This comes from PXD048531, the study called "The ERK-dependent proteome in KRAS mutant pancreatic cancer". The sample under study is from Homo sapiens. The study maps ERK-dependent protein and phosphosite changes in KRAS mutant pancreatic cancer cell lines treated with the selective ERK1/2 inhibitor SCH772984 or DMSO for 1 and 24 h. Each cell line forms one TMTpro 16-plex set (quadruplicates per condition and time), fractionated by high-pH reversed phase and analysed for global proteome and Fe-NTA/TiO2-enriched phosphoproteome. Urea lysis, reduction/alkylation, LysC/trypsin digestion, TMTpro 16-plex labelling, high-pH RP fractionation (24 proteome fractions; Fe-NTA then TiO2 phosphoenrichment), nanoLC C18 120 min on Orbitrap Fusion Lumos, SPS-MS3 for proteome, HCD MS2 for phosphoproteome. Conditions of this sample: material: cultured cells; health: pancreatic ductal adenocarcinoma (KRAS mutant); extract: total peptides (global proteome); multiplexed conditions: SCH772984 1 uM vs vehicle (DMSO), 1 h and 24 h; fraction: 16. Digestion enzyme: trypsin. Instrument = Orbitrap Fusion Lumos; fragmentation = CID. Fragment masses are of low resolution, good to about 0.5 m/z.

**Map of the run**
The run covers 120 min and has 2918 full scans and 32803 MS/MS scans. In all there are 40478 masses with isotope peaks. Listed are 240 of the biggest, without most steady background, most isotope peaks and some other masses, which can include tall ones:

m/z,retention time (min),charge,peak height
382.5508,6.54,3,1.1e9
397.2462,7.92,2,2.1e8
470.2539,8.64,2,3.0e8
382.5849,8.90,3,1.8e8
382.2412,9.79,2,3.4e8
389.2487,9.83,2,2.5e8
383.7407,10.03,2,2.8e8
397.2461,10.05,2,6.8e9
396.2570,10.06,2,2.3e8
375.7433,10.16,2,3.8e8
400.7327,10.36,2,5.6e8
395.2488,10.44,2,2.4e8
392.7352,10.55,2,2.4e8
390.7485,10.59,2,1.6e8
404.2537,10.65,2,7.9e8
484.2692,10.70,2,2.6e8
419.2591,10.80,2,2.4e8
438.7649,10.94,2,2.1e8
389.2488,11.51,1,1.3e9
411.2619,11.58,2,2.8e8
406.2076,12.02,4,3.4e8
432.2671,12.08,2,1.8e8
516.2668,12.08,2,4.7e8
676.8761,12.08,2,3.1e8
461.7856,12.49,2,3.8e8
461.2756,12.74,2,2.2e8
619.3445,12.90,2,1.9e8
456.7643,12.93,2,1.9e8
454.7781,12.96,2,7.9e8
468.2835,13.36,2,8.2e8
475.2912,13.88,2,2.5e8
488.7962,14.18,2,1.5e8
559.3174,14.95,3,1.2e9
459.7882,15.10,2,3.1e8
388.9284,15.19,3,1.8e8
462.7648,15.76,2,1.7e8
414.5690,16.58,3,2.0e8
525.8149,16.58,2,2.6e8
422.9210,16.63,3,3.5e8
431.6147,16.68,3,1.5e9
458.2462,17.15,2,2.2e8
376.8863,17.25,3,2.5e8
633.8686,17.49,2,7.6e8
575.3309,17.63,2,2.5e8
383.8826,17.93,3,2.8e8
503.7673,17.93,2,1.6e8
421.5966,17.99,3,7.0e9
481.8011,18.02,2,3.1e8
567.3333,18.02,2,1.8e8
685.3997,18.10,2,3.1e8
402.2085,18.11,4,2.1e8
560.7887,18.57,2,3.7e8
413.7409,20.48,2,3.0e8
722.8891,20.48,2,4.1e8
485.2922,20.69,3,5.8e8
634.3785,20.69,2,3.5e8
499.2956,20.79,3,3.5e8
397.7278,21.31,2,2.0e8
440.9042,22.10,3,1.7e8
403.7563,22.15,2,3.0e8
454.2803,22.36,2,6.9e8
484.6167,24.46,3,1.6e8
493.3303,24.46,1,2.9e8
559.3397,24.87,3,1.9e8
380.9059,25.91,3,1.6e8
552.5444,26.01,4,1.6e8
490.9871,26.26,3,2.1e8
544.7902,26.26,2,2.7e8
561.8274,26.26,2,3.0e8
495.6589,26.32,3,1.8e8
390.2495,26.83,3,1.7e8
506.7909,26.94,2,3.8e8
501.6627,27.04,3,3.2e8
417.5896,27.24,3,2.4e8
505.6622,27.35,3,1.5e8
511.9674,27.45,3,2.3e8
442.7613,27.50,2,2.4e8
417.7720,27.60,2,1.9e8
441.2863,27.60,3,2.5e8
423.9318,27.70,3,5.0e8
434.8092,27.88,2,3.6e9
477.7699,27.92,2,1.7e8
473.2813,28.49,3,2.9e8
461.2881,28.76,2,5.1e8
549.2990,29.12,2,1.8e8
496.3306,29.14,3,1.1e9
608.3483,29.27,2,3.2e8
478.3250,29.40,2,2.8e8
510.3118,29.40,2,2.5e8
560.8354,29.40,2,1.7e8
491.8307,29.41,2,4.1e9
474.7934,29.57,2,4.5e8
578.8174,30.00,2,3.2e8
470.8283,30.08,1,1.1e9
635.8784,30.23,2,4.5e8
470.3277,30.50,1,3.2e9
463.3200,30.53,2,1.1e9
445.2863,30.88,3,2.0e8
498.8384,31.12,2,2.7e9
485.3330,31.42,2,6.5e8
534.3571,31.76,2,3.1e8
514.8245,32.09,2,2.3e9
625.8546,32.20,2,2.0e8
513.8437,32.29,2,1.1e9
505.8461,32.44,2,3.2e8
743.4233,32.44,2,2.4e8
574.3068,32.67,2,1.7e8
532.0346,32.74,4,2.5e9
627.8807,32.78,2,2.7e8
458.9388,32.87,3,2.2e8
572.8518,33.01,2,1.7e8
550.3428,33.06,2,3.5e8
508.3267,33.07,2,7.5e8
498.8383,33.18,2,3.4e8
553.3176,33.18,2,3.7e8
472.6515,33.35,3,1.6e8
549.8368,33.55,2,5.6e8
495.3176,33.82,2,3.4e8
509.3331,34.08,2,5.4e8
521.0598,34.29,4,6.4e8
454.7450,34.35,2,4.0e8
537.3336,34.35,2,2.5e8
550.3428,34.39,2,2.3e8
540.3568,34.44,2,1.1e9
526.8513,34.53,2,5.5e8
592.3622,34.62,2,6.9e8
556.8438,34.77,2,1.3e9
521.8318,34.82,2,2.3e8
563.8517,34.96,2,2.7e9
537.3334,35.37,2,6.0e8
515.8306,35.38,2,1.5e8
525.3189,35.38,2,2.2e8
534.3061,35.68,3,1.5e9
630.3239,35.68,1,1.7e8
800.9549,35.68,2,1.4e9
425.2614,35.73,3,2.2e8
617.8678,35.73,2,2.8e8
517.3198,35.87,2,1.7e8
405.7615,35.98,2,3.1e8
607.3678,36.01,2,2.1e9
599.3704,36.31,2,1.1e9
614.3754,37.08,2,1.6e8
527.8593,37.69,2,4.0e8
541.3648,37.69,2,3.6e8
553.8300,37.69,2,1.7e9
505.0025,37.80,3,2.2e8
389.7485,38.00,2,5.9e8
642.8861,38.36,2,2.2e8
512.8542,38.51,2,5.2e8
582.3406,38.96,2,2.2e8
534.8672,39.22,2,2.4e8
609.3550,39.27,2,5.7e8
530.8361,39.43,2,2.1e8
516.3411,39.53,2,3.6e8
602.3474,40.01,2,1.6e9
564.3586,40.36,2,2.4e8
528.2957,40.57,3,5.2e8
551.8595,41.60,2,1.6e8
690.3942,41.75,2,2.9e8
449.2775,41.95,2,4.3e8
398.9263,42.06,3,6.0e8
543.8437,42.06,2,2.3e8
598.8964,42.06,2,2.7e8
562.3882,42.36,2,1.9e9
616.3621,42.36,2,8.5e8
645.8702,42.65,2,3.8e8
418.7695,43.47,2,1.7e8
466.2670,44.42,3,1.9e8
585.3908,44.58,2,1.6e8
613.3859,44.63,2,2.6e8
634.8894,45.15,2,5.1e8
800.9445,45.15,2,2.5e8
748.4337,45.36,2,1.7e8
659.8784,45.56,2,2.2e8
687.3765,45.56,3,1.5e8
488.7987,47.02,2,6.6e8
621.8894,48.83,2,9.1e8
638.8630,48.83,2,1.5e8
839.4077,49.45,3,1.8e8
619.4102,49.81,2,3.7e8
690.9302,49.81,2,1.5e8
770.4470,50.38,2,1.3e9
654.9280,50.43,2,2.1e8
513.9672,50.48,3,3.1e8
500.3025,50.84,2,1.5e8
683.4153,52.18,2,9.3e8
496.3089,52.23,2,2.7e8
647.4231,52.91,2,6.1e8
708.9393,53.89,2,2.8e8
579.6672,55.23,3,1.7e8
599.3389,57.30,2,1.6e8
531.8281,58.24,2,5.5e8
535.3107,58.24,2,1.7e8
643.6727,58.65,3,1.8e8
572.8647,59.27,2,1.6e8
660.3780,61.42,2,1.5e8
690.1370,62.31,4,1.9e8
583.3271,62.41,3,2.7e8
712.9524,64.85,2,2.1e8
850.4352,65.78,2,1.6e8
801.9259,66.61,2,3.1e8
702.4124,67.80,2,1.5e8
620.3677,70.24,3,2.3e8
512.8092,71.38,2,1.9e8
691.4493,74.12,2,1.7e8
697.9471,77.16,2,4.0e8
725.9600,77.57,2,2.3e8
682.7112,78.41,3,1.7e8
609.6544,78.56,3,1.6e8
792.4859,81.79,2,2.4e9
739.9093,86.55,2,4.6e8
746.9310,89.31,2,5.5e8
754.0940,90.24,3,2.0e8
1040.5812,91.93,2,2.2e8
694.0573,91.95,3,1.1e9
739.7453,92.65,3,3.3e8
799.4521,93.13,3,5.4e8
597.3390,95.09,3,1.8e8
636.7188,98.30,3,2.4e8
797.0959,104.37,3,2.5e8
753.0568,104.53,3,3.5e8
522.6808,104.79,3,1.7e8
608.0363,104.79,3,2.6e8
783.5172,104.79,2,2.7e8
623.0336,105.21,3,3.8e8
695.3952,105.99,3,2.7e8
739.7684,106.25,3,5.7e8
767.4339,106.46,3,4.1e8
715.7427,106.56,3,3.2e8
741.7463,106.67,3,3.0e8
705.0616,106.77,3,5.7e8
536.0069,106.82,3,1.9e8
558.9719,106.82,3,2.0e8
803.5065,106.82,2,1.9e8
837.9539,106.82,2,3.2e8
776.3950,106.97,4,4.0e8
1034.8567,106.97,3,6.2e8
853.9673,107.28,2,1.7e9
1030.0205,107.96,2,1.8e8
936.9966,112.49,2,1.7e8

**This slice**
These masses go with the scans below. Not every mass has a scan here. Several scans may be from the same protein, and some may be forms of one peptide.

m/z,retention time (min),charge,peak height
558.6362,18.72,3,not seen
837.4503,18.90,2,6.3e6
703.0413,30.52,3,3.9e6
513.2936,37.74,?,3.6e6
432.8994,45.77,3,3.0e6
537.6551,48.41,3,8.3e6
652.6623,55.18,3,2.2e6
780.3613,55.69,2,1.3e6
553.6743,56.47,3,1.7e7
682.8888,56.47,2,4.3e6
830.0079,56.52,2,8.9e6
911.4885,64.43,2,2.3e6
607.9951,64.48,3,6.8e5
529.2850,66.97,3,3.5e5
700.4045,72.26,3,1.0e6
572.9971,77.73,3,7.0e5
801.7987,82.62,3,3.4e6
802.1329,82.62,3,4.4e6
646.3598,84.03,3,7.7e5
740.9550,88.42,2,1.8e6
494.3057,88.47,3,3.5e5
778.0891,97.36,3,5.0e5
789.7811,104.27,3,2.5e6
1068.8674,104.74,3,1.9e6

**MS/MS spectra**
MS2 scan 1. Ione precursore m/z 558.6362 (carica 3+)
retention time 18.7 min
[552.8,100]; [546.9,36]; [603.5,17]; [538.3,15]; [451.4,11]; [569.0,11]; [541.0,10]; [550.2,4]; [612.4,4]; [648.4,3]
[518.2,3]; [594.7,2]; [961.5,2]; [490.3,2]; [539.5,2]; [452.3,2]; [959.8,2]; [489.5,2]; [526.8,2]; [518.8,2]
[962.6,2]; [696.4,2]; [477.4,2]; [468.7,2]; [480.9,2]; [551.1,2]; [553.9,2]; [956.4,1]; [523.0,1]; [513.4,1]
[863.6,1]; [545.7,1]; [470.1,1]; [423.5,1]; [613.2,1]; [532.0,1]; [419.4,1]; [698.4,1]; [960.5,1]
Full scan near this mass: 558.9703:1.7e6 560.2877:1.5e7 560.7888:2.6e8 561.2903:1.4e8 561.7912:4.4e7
Best candidate: [+304.2071]-GGAGTSQDGTSK[+304.2071]
Certainty: 99%
From: Nuclear RNA export factor 1 (NXF1, Q9UBU9)
Assignments: {"552.8": "prec-H2O+++", "603.5": "b11-H2O++", "538.3": "y2", "451.4": "y1", "569.0": "b10++", "612.4": "b11++", "648.4": "b5", "518.2": "b9++", "961.5": "b8-NH3", "490.3": "b3", "539.5": "y2 M+1", "452.3": "y1 M+1", "962.6": "b8-NH3 M+1"}

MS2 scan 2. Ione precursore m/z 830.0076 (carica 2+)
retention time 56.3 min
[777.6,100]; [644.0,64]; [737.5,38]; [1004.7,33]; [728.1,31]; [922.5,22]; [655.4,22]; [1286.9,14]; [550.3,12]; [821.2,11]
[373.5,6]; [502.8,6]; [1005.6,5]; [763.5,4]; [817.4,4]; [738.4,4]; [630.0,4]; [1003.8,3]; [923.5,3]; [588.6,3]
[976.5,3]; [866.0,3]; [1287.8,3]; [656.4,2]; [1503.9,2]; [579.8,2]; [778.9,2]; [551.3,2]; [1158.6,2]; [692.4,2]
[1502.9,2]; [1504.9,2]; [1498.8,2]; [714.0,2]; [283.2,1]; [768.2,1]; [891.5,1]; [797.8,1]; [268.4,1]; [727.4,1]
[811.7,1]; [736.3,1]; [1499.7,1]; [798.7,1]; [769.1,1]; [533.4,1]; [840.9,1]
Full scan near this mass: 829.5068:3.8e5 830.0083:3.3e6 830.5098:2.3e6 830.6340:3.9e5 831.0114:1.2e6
Best candidate: [+304.2071]-K[+304.2071]PGLPGQPAVS
Certainty: 99%
From: Serine--tRNA ligase, mitochondrial (SARS2, Q9NP81)
Assignments: {"777.6": "b10++", "644.0": "b7++", "737.5": "b1", "1004.7": "b4", "728.1": "b9++", "922.5": "y10", "655.4": "y7", "1286.9": "b7", "821.2": "prec-H2O++", "1005.6": "b4 M+1", "738.4": "b1 M+1", "923.5": "y10 M+1", "1287.8": "b7 M+1", "656.4": "y7 M+1"}

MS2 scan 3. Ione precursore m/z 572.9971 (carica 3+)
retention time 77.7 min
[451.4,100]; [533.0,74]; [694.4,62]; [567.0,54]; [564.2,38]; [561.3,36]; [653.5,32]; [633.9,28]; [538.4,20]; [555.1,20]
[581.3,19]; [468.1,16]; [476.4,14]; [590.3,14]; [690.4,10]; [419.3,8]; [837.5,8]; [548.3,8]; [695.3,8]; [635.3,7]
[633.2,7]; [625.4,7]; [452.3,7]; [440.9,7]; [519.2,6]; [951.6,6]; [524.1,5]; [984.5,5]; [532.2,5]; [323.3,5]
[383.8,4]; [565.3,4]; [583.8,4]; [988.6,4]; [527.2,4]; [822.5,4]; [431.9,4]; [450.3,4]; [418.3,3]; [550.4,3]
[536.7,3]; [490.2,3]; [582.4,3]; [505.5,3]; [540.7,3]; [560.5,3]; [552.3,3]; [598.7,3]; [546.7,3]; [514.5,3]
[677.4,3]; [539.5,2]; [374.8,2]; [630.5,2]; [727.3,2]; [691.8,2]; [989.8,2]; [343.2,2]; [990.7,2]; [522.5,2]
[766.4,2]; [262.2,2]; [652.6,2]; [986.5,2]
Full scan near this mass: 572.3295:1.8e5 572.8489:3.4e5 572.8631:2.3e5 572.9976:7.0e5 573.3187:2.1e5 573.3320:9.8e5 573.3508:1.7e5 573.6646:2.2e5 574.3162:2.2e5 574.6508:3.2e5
Best candidate: [+304.2071]-SLGGAFNLDSK[+304.2071]
Certainty: 99%
From: Cap-specific mRNA (nucleoside-2'-O-)-methyltransferase 2 (CMTR2, Q8IYT2)
Assignments: {"451.4": "y1", "533.0": "b8++", "567.0": "prec-H2O+++", "653.5": "y3", "633.9": "b10++", "538.4": "y2", "581.3": "b9-H2O++", "476.4": "b7++", "590.3": "b9++", "690.4": "b5", "419.3": "b6++", "837.5": "b6", "452.3": "y1 M+1", "440.9": "y5++", "951.6": "b7", "539.5": "y2 M+1"}

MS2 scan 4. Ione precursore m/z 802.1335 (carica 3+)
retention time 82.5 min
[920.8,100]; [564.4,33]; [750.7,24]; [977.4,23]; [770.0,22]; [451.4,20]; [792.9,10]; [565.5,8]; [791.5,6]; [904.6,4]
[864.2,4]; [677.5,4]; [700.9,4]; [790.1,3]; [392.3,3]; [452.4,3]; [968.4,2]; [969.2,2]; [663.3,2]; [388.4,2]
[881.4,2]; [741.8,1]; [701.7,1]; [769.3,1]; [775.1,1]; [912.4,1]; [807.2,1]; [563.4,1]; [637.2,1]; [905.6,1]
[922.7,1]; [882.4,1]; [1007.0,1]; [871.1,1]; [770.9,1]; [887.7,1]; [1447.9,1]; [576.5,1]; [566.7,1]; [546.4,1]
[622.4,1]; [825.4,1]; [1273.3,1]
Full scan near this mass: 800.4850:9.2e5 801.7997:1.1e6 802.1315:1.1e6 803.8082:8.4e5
Best candidate: [+304.2071]-SPSSPQQQQQVLNILK[+304.2071] at M+1
Certainty: 98%
From: CREB-binding protein (CREBBP, Q92793)
Assignments: {"920.8": "b14++", "564.4": "y2", "750.7": "b11++", "977.4": "b15++", "451.4": "y1", "565.5": "y2 M+1", "791.5": "y4", "904.6": "y5", "864.2": "b13++", "677.5": "y3", "700.9": "b10++", "392.3": "b1", "452.4": "y1 M+1", "663.3": "b4", "905.6": "y5 M+1"}

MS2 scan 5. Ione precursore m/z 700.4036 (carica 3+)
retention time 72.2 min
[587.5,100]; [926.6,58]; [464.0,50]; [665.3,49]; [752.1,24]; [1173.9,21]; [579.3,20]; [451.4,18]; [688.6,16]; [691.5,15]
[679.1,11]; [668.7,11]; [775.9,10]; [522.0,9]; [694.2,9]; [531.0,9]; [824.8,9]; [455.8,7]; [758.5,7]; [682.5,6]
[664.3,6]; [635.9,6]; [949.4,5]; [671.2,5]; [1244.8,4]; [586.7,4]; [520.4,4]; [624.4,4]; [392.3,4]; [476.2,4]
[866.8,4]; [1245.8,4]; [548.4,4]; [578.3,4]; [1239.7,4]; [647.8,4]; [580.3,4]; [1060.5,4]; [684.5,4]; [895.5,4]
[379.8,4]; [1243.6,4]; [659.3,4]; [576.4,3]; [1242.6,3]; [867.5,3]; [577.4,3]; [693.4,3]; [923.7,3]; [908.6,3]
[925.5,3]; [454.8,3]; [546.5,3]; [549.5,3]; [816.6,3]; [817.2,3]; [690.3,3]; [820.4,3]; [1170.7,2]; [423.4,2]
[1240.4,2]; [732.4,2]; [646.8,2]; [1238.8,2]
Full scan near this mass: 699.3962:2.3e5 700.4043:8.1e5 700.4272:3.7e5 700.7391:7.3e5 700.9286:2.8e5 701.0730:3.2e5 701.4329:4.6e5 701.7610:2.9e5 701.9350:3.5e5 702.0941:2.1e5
Best candidate: [+304.2071]-SPGIVSTNLPSYQK[+304.2071]
Certainty: 99%
From: Myotubularin-related protein 13 (SBF2, Q86WG5)
Assignments: {"587.5": "b9++", "926.6": "y5", "464.0": "y5++", "752.1": "b12-H2O++", "1173.9": "b9", "579.3": "y2", "451.4": "y1", "522.0": "b8-H2O++", "531.0": "b8++", "824.8": "b13++", "758.5": "b5", "392.3": "b1", "580.3": "y2 M+1", "659.3": "b4", "908.6": "y5-H2O", "546.5": "b3"}

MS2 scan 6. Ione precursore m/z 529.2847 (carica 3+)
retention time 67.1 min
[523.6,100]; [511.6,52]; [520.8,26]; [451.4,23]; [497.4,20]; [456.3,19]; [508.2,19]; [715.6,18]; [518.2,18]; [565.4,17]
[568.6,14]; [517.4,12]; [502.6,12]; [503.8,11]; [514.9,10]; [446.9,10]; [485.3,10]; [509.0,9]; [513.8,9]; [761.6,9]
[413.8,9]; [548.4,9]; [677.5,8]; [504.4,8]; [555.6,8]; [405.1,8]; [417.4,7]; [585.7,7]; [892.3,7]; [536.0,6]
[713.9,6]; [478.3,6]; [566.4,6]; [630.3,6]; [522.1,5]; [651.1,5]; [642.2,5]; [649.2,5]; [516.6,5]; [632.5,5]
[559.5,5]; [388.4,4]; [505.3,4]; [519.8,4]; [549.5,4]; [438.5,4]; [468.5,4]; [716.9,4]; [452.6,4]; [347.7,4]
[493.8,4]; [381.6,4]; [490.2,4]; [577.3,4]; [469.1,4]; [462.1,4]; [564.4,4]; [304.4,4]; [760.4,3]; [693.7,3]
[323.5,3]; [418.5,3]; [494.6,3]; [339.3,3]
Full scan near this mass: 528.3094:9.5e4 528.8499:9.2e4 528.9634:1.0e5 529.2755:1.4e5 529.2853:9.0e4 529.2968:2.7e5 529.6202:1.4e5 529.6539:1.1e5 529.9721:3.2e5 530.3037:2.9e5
Best candidate: [+304.2071]-YPPDDENK[+304.2071]
Certainty: 35%
Competing matches: something else 65%
From: Anoctamin-5 (ANO5, Q75V66), if the peptide is right
Assignments: {"523.6": "prec-H2O+++", "511.6": "y6++ or b6++", "451.4": "y1", "565.4": "y2 or b2", "568.6": "b7++", "502.6": "b6-H2O++ or y6-H2O++", "446.9": "b5++", "677.5": "y3-NH3", "468.5": "b1", "452.6": "y1 M+1"}

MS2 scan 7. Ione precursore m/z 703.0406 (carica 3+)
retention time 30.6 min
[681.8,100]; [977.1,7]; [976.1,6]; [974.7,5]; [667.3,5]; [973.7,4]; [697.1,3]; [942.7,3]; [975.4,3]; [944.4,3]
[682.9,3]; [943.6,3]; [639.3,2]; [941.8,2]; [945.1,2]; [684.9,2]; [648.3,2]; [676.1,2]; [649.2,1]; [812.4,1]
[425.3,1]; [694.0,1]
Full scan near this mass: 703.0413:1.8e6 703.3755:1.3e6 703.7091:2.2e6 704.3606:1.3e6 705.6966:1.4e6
Best candidate: [+304.2071]-SQYEVM[+15.9949]AEQNRK[+304.2071]
Certainty: 90%
From: Keratin, type I cytoskeletal 19 (KRT19, P08727) (or a close relative)
Assignments: {"697.1": "prec-H2O+++", "639.3": "y8-H2O++", "812.4": "b4"}

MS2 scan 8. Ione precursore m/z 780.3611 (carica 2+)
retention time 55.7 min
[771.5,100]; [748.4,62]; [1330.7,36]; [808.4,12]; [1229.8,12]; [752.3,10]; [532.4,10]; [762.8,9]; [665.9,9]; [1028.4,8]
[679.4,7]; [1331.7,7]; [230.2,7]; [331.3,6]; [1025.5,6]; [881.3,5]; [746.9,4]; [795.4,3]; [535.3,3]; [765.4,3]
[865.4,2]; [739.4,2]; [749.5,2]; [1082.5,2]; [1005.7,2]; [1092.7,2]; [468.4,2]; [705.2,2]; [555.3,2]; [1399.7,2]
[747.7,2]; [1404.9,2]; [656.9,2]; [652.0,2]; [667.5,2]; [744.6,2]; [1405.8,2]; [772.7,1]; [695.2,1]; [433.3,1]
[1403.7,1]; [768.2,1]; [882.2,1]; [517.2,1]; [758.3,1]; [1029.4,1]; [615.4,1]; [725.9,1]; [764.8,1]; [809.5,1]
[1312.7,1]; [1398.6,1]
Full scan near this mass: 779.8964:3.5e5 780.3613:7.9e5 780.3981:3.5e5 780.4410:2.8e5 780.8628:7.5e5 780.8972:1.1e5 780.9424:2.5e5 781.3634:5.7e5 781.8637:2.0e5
Best candidate: [+304.2071]-GAVFEGC[+57.0215]GM[+15.9949]TPN
Certainty: 99%
From: Serine--tRNA ligase, mitochondrial (SARS2, Q9NP81)
Assignments: {"771.5": "prec-H2O++", "1330.7": "b10", "808.4": "b5", "1229.8": "b9", "752.3": "y7", "532.4": "b3", "1028.4": "y9", "679.4": "b4", "1331.7": "b10 M+1", "230.2": "y2", "331.3": "y3", "1025.5": "b7", "881.3": "y8", "535.3": "y5", "865.4": "b6", "1082.5": "b8", "882.2": "y8 M+1", "1029.4": "y9 M+1", "809.5": "b5 M+1"}

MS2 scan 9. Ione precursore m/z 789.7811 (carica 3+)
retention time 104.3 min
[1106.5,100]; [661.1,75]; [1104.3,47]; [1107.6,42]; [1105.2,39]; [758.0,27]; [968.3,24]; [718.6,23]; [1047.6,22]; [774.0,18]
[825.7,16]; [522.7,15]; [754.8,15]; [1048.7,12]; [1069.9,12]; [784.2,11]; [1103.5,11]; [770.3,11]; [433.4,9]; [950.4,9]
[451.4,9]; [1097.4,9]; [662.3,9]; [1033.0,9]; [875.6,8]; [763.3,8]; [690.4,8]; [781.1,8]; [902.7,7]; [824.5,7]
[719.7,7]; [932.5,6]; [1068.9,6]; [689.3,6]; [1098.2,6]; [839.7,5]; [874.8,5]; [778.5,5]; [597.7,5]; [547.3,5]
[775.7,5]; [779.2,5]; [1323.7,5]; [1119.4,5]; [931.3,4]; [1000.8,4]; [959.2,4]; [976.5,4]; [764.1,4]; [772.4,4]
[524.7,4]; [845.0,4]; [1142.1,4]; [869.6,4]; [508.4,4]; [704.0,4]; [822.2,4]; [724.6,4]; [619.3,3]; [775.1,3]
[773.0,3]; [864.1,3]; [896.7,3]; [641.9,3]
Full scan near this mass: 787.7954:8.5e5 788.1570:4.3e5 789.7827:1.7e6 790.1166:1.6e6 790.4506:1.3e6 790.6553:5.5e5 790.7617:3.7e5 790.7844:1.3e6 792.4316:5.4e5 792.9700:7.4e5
Best candidate: [+304.2071]-QWALEDFEIGRPLGK[+304.2071]
Certainty: 99%
From: Aurora kinase A (AURKA, O14965)
Assignments: {"661.1": "y9++", "968.3": "y14++", "718.6": "y4 or y10++", "1047.6": "b6", "774.0": "y11-H2O++", "825.7": "b11++", "522.7": "y11+++ or y7++", "1048.7": "b6 M+1", "784.2": "prec-H2O+++", "433.4": "b1", "451.4": "y1", "690.4": "b3", "932.5": "b5", "839.7": "y12++", "874.8": "y5", "1323.7": "b8", "508.4": "y2", "619.3": "b2"}

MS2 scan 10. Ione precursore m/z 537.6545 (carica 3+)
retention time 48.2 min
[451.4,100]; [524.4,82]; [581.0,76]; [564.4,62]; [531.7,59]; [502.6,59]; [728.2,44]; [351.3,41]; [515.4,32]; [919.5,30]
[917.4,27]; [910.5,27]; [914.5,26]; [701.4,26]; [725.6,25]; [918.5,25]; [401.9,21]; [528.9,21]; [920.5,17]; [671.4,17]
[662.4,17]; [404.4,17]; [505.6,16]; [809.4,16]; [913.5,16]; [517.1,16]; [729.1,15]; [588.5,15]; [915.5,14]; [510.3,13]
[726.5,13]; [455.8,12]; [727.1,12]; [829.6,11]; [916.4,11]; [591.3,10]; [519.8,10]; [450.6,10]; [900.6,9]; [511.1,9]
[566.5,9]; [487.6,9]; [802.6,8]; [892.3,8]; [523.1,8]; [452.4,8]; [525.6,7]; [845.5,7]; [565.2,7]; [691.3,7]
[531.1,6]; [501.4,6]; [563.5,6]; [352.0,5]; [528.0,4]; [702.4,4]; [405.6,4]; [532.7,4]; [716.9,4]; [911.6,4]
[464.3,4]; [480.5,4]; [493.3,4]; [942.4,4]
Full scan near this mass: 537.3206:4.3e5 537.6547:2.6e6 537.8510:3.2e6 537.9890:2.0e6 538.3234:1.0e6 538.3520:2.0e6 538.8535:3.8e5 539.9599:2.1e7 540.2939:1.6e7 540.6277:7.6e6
Best candidate: [+304.2071]-SAQAFTHLK[+304.2071]
Certainty: 99%
From: Nuclear RNA export factor 1 (NXF1, Q9UBU9)
Assignments: {"451.4": "y1", "524.4": "b7++", "581.0": "b8++", "564.4": "y2", "531.7": "prec-H2O+++", "351.3": "y3++", "515.4": "b7-H2O++", "910.5": "b6", "701.4": "y3", "401.9": "y4++", "662.4": "b4", "809.4": "b5", "455.8": "b6++", "591.3": "b3", "802.6": "y4", "452.4": "y1 M+1", "565.2": "y2 M+1", "702.4": "y3 M+1", "911.6": "b6 M+1"}

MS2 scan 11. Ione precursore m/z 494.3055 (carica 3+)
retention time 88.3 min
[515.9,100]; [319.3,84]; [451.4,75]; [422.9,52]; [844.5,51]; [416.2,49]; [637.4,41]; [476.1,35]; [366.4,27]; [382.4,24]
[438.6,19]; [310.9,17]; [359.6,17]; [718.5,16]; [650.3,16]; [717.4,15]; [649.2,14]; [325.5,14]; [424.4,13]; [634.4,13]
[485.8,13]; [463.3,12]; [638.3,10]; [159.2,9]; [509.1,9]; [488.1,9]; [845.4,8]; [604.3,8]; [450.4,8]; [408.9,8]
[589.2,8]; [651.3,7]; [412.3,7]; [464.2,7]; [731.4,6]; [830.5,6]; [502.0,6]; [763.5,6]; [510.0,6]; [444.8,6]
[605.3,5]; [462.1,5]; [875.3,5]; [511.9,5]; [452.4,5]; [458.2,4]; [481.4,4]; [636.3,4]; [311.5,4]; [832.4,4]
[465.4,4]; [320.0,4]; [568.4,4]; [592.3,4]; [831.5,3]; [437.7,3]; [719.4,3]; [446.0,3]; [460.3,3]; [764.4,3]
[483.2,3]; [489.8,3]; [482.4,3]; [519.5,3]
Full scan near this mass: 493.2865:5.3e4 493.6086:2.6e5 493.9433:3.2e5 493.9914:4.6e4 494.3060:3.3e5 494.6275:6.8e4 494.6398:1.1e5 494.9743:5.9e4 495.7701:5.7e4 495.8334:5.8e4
Best candidate: [+304.2071]-TLDPLWK[+304.2071]
Certainty: 90%
From: Serine/threonine-protein kinase MRCK beta (CDC42BPB, Q9Y5S2)
Assignments: {"515.9": "b6++", "319.3": "y2++", "451.4": "y1", "422.9": "b5++", "844.5": "b5", "637.4": "y2", "366.4": "b4++", "424.4": "y4++", "634.4": "b3", "638.3": "y2 M+1", "159.2": "imm(W)", "845.4": "b5 M+1", "731.4": "b4", "452.4": "y1 M+1", "519.5": "b2"}

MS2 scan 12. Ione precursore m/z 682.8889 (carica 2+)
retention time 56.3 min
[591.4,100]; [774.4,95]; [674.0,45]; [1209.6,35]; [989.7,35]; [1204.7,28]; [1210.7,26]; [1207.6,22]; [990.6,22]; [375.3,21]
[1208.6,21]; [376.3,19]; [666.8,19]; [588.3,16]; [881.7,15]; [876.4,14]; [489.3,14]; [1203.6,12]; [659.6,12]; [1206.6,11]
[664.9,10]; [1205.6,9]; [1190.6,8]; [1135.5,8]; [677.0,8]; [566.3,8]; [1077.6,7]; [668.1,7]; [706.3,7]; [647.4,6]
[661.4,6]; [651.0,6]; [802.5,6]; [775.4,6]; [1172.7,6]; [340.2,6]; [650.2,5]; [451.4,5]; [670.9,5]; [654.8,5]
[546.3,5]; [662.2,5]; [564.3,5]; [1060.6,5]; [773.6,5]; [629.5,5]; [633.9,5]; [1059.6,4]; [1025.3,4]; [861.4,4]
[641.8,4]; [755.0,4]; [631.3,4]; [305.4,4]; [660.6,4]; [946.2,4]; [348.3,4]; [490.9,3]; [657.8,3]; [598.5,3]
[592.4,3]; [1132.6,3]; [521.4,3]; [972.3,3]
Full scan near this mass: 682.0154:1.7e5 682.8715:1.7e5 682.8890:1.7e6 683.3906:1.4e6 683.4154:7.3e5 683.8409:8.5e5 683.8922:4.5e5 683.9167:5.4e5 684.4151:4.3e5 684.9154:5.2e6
Best candidate: [+304.2071]-ALGLDSESIR
Certainty: 99%
From: Zinc finger CCCH domain-containing protein 7B (ZC3H7B, Q9UGR2)
Assignments: {"591.4": "y5", "774.4": "b5", "674.0": "prec-H2O++", "989.7": "y9", "375.3": "y3", "876.4": "y8", "489.3": "b2", "659.6": "b4", "1190.6": "b9", "1077.6": "b8", "706.3": "y6", "802.5": "y7-NH3", "775.4": "b5 M+1", "1172.7": "b9-H2O", "546.3": "b3", "1059.6": "b8-H2O", "861.4": "b6", "660.6": "b4 M+1", "348.3": "a1", "592.4": "y5 M+1"}

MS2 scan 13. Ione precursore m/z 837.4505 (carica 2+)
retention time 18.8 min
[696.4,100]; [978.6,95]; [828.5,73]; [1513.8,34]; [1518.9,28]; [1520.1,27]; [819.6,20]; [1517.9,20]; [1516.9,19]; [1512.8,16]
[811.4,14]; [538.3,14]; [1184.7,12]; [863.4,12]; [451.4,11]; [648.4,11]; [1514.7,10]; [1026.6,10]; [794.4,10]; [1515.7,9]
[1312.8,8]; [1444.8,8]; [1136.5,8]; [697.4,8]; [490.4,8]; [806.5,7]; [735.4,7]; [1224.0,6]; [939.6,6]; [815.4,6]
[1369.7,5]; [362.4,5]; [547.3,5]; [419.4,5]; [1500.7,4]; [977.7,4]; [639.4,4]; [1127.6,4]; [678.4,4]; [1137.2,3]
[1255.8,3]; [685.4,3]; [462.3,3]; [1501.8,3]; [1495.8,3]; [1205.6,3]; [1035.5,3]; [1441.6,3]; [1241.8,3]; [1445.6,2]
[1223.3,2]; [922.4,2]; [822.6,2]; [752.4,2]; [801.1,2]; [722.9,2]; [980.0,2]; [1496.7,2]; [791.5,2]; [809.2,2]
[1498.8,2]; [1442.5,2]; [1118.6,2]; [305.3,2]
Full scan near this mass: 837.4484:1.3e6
Same neutral mass as scan 1, in a different charge state and at about the same time. The peaks in common include that scan's b3, b5, y1 and y2.
Best candidate: [+304.2071]-GGAGTSQDGTSK[+304.2071]
Certainty: 99%
From: Nuclear RNA export factor 1 (NXF1, Q9UBU9)
Assignments: {"696.4": "y4", "978.6": "b8", "828.5": "prec-H2O++", "811.4": "y5", "538.3": "y2", "1184.7": "y9", "863.4": "b7", "451.4": "y1", "648.4": "b5", "1026.6": "y7", "794.4": "y5-NH3", "1312.8": "y11", "1136.5": "b10", "697.4": "y4 M+1", "490.4": "b3", "735.4": "b6", "939.6": "y6", "362.4": "b1", "547.3": "b4", "419.4": "b2", "639.4": "y3", "1127.6": "y8", "678.4": "y4-H2O", "1255.8": "y10", "462.3": "a3", "1205.6": "b11-H2O", "1035.5": "b9", "922.4": "y6-NH3", "1118.6": "b10-H2O"}

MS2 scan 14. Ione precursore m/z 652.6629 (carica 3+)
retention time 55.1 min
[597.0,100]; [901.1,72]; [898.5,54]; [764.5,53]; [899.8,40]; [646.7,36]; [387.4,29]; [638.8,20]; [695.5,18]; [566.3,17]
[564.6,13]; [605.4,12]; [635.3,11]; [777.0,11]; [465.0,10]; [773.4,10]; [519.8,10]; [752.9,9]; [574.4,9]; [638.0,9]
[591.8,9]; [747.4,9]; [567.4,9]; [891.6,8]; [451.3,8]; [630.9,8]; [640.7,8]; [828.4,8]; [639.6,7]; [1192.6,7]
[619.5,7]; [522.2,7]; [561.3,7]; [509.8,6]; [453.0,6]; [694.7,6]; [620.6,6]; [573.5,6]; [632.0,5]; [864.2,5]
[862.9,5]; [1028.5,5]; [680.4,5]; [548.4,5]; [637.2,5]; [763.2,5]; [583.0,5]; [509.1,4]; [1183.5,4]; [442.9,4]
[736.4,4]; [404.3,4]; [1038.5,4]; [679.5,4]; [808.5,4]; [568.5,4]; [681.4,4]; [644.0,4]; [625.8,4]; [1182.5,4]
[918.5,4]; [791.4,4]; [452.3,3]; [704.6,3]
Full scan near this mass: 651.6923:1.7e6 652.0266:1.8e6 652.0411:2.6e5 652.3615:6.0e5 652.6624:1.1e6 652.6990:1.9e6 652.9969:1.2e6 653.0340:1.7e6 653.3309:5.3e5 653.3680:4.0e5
Best candidate: [+304.2071]-GC[+57.0215]IEPGPGHWGELSR
Certainty: 99%
From: Coiled-coil domain-containing protein 97 (CCDC97, Q96F63)
Assignments: {"597.0": "y11++", "764.5": "b4", "646.7": "prec-H2O+++", "605.4": "b9++", "635.3": "b3", "519.8": "y9++", "747.4": "y6", "891.6": "b14++", "1192.6": "y11", "522.2": "b2", "561.3": "y5", "548.4": "y10++", "442.9": "y7++", "1038.5": "y9", "918.5": "b6", "791.4": "b12++"}

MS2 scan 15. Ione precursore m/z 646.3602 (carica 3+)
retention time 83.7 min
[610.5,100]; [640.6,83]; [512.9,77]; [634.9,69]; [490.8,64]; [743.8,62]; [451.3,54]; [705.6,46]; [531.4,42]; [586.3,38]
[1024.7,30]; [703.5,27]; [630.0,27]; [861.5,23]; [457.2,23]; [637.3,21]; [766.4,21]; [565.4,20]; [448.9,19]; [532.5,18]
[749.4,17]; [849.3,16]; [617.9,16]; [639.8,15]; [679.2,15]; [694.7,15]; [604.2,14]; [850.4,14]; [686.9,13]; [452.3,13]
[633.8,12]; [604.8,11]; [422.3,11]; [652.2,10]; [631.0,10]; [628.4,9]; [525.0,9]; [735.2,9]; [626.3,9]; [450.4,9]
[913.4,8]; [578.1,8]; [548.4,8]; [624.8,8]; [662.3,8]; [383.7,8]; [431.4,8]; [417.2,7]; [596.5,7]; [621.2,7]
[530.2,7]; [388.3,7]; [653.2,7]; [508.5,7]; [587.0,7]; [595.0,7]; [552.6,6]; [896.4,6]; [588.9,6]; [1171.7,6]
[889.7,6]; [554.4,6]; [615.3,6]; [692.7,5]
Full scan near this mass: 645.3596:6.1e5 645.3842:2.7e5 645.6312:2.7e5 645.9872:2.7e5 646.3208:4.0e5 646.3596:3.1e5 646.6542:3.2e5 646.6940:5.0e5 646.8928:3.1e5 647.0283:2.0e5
Best candidate: [+304.2071]-NLESLYFSNNK[+304.2071]
Certainty: 99%
From: Volume-regulated anion channel subunit LRRC8D (LRRC8D, Q7L1W4)
Assignments: {"640.6": "prec-H2O+++", "512.9": "b6++", "743.8": "b10++", "451.3": "y1", "586.3": "b7++", "703.5": "y9++", "630.0": "b8++ or y8-H2O++", "861.5": "b5", "457.2": "y5++", "766.4": "y4", "565.4": "y2", "749.4": "y4-NH3", "686.9": "b9++", "452.3": "y1 M+1", "422.3": "b5-H2O++", "913.4": "y5", "548.4": "y2-NH3", "662.3": "y3-NH3", "383.7": "y4++", "431.4": "b5++", "1171.7": "b7"}

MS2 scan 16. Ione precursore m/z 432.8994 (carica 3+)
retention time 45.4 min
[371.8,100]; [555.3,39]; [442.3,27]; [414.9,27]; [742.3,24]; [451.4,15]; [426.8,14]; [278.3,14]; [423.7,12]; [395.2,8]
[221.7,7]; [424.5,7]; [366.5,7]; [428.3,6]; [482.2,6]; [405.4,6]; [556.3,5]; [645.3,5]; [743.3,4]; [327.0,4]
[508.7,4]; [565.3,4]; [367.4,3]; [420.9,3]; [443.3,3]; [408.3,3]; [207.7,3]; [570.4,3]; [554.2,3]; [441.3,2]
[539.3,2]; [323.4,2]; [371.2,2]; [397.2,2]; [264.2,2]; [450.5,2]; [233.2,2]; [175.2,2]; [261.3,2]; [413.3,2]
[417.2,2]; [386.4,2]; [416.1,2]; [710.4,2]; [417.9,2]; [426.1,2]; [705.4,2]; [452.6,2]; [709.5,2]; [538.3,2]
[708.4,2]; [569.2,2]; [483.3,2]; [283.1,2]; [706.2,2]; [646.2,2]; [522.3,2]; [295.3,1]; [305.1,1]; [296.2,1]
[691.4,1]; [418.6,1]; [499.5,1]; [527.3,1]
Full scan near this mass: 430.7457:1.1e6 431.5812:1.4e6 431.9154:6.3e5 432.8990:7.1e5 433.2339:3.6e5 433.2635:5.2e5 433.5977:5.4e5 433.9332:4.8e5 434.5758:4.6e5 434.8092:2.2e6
Best candidate: [+304.2071]-HLPYFC[+57.0215]R
Certainty: 98%
From: Riboflavin kinase (RFK, Q969G6)
Assignments: {"371.8": "y5++", "555.3": "b2", "442.3": "b1", "742.3": "y5", "426.8": "prec-H2O+++", "278.3": "b2++", "221.7": "b1++", "428.3": "y6++", "482.2": "y3", "556.3": "b2 M+1", "645.3": "y4", "743.3": "y5 M+1", "443.3": "b1 M+1", "408.3": "b4++", "175.2": "y1", "483.3": "y3 M+1", "646.2": "y4 M+1"}

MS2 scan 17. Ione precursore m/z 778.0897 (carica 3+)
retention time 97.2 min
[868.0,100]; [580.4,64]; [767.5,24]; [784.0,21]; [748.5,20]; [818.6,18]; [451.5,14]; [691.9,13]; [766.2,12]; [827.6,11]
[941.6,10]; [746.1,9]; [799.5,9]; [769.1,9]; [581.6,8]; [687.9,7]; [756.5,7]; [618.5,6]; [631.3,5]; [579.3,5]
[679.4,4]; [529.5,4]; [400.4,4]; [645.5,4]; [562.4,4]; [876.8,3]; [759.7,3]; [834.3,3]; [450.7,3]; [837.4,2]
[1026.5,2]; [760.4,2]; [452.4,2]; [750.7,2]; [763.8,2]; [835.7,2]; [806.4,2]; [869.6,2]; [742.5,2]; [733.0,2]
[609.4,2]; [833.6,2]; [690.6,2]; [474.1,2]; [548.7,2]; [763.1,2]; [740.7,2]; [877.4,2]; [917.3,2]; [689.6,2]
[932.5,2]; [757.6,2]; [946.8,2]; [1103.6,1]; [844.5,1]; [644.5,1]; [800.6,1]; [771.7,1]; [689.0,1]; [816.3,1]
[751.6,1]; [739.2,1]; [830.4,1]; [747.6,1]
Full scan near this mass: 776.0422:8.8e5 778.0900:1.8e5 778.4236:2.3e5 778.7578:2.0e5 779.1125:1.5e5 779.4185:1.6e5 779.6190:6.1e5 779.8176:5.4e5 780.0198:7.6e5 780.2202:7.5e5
Best candidate: [+304.2071]-SAEEINSEAFLASVEK[+304.2071]
Certainty: 90%
From: Tetratricopeptide repeat protein 12 (TTC12, Q9H892)
Assignments: {"868.0": "b14-H2O++", "580.4": "y2", "784.0": "b12++", "748.5": "b11++ or y4-H2O", "818.6": "b13-H2O++", "451.5": "y1", "691.9": "b10++", "766.2": "y4", "827.6": "b13++", "941.6": "b15++", "581.6": "y2 M+1", "618.5": "b9++", "679.4": "y3", "562.4": "y2-H2O", "834.3": "b5", "837.4": "y5", "452.4": "y1 M+1"}

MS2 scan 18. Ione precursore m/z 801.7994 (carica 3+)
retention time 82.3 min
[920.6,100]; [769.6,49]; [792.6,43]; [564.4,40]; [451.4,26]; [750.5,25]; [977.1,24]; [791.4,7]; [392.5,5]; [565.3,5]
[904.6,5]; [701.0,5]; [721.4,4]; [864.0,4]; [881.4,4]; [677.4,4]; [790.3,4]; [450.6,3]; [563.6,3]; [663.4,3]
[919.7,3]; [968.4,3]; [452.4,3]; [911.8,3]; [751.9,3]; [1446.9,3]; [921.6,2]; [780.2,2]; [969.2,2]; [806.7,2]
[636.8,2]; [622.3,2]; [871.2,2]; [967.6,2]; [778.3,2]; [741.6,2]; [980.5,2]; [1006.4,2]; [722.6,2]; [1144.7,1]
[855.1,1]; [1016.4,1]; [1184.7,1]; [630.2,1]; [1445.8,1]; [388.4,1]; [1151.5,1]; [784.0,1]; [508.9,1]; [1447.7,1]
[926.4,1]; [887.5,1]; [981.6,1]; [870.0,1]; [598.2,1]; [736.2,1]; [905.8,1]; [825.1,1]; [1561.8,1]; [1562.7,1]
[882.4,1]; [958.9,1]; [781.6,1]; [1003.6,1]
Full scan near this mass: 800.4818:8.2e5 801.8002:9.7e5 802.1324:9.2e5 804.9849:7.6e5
Best candidate: [+304.2071]-SPSSPQQQQQVLNILK[+304.2071]
Certainty: 99%
From: CREB-binding protein (CREBBP, Q92793)
Assignments: {"920.6": "b14++", "564.4": "y2", "451.4": "y1", "750.5": "b11++", "977.1": "b15++", "791.4": "y4", "565.3": "y2 M+1", "904.6": "y5", "701.0": "b10++", "864.0": "b13++", "677.4": "y3", "663.4": "b4", "452.4": "y1 M+1", "636.8": "b9++"}

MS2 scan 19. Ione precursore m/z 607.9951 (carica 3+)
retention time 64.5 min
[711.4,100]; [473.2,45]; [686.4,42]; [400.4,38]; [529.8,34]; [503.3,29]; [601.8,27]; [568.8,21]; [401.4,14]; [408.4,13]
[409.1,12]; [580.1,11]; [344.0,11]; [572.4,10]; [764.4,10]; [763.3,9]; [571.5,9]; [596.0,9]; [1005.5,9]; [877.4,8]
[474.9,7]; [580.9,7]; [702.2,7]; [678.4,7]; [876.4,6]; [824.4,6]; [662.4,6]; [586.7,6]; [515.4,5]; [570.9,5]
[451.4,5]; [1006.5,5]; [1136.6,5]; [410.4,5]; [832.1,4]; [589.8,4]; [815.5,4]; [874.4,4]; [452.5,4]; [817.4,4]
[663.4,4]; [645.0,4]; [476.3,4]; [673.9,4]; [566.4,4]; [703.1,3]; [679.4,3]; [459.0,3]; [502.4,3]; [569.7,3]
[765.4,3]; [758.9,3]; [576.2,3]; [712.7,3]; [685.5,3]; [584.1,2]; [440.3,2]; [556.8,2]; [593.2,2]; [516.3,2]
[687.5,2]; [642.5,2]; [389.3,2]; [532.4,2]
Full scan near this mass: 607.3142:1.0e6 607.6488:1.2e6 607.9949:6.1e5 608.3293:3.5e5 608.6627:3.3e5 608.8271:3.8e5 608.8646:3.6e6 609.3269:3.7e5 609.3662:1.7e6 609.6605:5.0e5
Best candidate: [+304.2071]-VQTGEEGMPLSTIR
Certainty: 99%
From: Cyclin-dependent kinase 6 (CDK6, Q00534)
Assignments: {"686.4": "y6", "400.4": "y7-H2O++", "503.3": "b7++", "568.8": "b8++", "409.1": "y7++", "344.0": "y6++", "572.4": "y5-NH3", "1005.5": "b7", "1006.5": "b7 M+1", "1136.6": "b8", "874.4": "y8", "817.4": "y7", "476.3": "y4", "502.4": "y9++", "687.5": "y6 M+1", "389.3": "y3", "532.4": "b2"}

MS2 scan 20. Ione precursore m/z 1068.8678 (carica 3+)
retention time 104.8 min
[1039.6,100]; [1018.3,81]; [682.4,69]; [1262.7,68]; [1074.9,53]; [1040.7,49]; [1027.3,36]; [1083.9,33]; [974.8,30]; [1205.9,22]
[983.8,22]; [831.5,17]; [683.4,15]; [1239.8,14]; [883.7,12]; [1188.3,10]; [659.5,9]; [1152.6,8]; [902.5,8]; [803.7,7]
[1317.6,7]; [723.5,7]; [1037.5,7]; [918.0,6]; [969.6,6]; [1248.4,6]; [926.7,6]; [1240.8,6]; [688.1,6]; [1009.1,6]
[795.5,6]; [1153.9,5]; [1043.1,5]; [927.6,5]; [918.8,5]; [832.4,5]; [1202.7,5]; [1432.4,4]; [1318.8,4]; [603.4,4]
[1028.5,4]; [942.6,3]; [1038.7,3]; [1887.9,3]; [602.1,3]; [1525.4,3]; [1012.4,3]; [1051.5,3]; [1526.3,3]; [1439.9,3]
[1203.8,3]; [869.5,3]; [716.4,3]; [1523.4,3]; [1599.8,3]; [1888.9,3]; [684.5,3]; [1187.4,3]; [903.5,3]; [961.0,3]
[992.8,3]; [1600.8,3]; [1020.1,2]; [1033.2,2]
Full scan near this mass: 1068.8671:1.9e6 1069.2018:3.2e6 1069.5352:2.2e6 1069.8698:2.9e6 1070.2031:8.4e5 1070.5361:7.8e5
Best candidate: [+304.2071]-QGLLDAYHDGAC[+57.0215]C[+57.0215]SLSIPFIPQNPAR
Certainty: 99%
From: Nuclear RNA export factor 1 (NXF1, Q9UBU9)
Assignments: {"1039.6": "y9", "1018.3": "b16-H2O++", "682.4": "y6", "1074.9": "b17-H2O++ or b17-NH3++", "1040.7": "y9 M+1", "1027.3": "b16++", "1083.9": "b17++", "974.8": "b15-H2O++ or b15-NH3++", "1205.9": "b19++", "983.8": "b15++", "831.5": "b5", "683.4": "y6 M+1", "1239.8": "y11", "883.7": "b13++", "659.5": "b9++", "1152.6": "y10", "902.5": "b6", "1317.6": "b9", "723.5": "b11++", "918.0": "b14-H2O++", "1240.8": "y11 M+1", "795.5": "y7", "832.4": "b5 M+1", "1202.7": "b8", "603.4": "b3", "942.6": "y8", "1887.9": "y17", "1439.9": "y13", "1203.8": "b8 M+1", "716.4": "b4", "1599.8": "y14", "1888.9": "y17 M+1", "903.5": "b6 M+1", "1600.8": "y14 M+1"}

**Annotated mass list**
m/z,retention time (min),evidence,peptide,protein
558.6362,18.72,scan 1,[+304.2071]-GGAGTSQDGTSK[+304.2071],NXF1
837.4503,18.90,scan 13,[+304.2071]-GGAGTSQDGTSK[+304.2071],NXF1
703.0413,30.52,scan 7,[+304.2071]-SQYEVM[+15.9949]AEQNRK[+304.2071],KRT19 (or a close relative)
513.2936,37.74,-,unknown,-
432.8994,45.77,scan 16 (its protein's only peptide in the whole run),[+304.2071]-HLPYFC[+57.0215]R,RFK (rests on one peptide)
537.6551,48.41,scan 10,[+304.2071]-SAQAFTHLK[+304.2071],NXF1
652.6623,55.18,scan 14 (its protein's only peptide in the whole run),[+304.2071]-GC[+57.0215]IEPGPGHWGELSR,CCDC97 (rests on one peptide)
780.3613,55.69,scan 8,[+304.2071]-GAVFEGC[+57.0215]GM[+15.9949]TPN,SARS2
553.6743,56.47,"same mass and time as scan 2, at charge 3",[+304.2071]-K[+304.2071]PGLPGQPAVS,SARS2
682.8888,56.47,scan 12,[+304.2071]-ALGLDSESIR,ZC3H7B
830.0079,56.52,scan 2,[+304.2071]-K[+304.2071]PGLPGQPAVS,SARS2
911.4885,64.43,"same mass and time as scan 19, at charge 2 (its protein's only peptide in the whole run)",[+304.2071]-VQTGEEGMPLSTIR,CDK6 (rests on one peptide)
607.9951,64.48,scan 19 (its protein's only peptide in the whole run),[+304.2071]-VQTGEEGMPLSTIR,CDK6 (rests on one peptide)
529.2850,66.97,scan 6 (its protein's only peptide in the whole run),[+304.2071]-YPPDDENK[+304.2071] (only a guess),"ANO5, if the peptide is right (rests on one peptide)"
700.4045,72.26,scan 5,[+304.2071]-SPGIVSTNLPSYQK[+304.2071],SBF2
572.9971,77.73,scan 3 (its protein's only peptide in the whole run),[+304.2071]-SLGGAFNLDSK[+304.2071],CMTR2 (rests on one peptide)
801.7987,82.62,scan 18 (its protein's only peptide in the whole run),[+304.2071]-SPSSPQQQQQVLNILK[+304.2071],CREBBP (rests on one peptide)
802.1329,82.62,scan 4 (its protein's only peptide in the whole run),[+304.2071]-SPSSPQQQQQVLNILK[+304.2071] at M+1,CREBBP (rests on one peptide)
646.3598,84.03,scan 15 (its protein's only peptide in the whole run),[+304.2071]-NLESLYFSNNK[+304.2071],LRRC8D (rests on one peptide)
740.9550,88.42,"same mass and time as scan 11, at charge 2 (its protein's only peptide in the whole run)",[+304.2071]-TLDPLWK[+304.2071],CDC42BPB (rests on one peptide)
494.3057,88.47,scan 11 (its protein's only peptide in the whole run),[+304.2071]-TLDPLWK[+304.2071],CDC42BPB (rests on one peptide)
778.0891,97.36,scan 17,[+304.2071]-SAEEINSEAFLASVEK[+304.2071],TTC12
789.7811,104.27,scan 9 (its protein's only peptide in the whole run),[+304.2071]-QWALEDFEIGRPLGK[+304.2071],AURKA (rests on one peptide)
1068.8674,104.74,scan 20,[+304.2071]-QGLLDAYHDGAC[+57.0215]C[+57.0215]SLSIPFIPQNPAR,NXF1

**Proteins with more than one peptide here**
- Scans 1, 10, 13 and 20: 3 peptides of Nuclear RNA export factor 1 (NXF1, Q9UBU9). These scans cover residues 106-117, 404-429 and 599-607 of its 619 residues.
- Scans 2 and 8: 2 peptides of Serine--tRNA ligase, mitochondrial (SARS2, Q9NP81). These scans cover residues 266-277 and 508-518 of its 518 residues.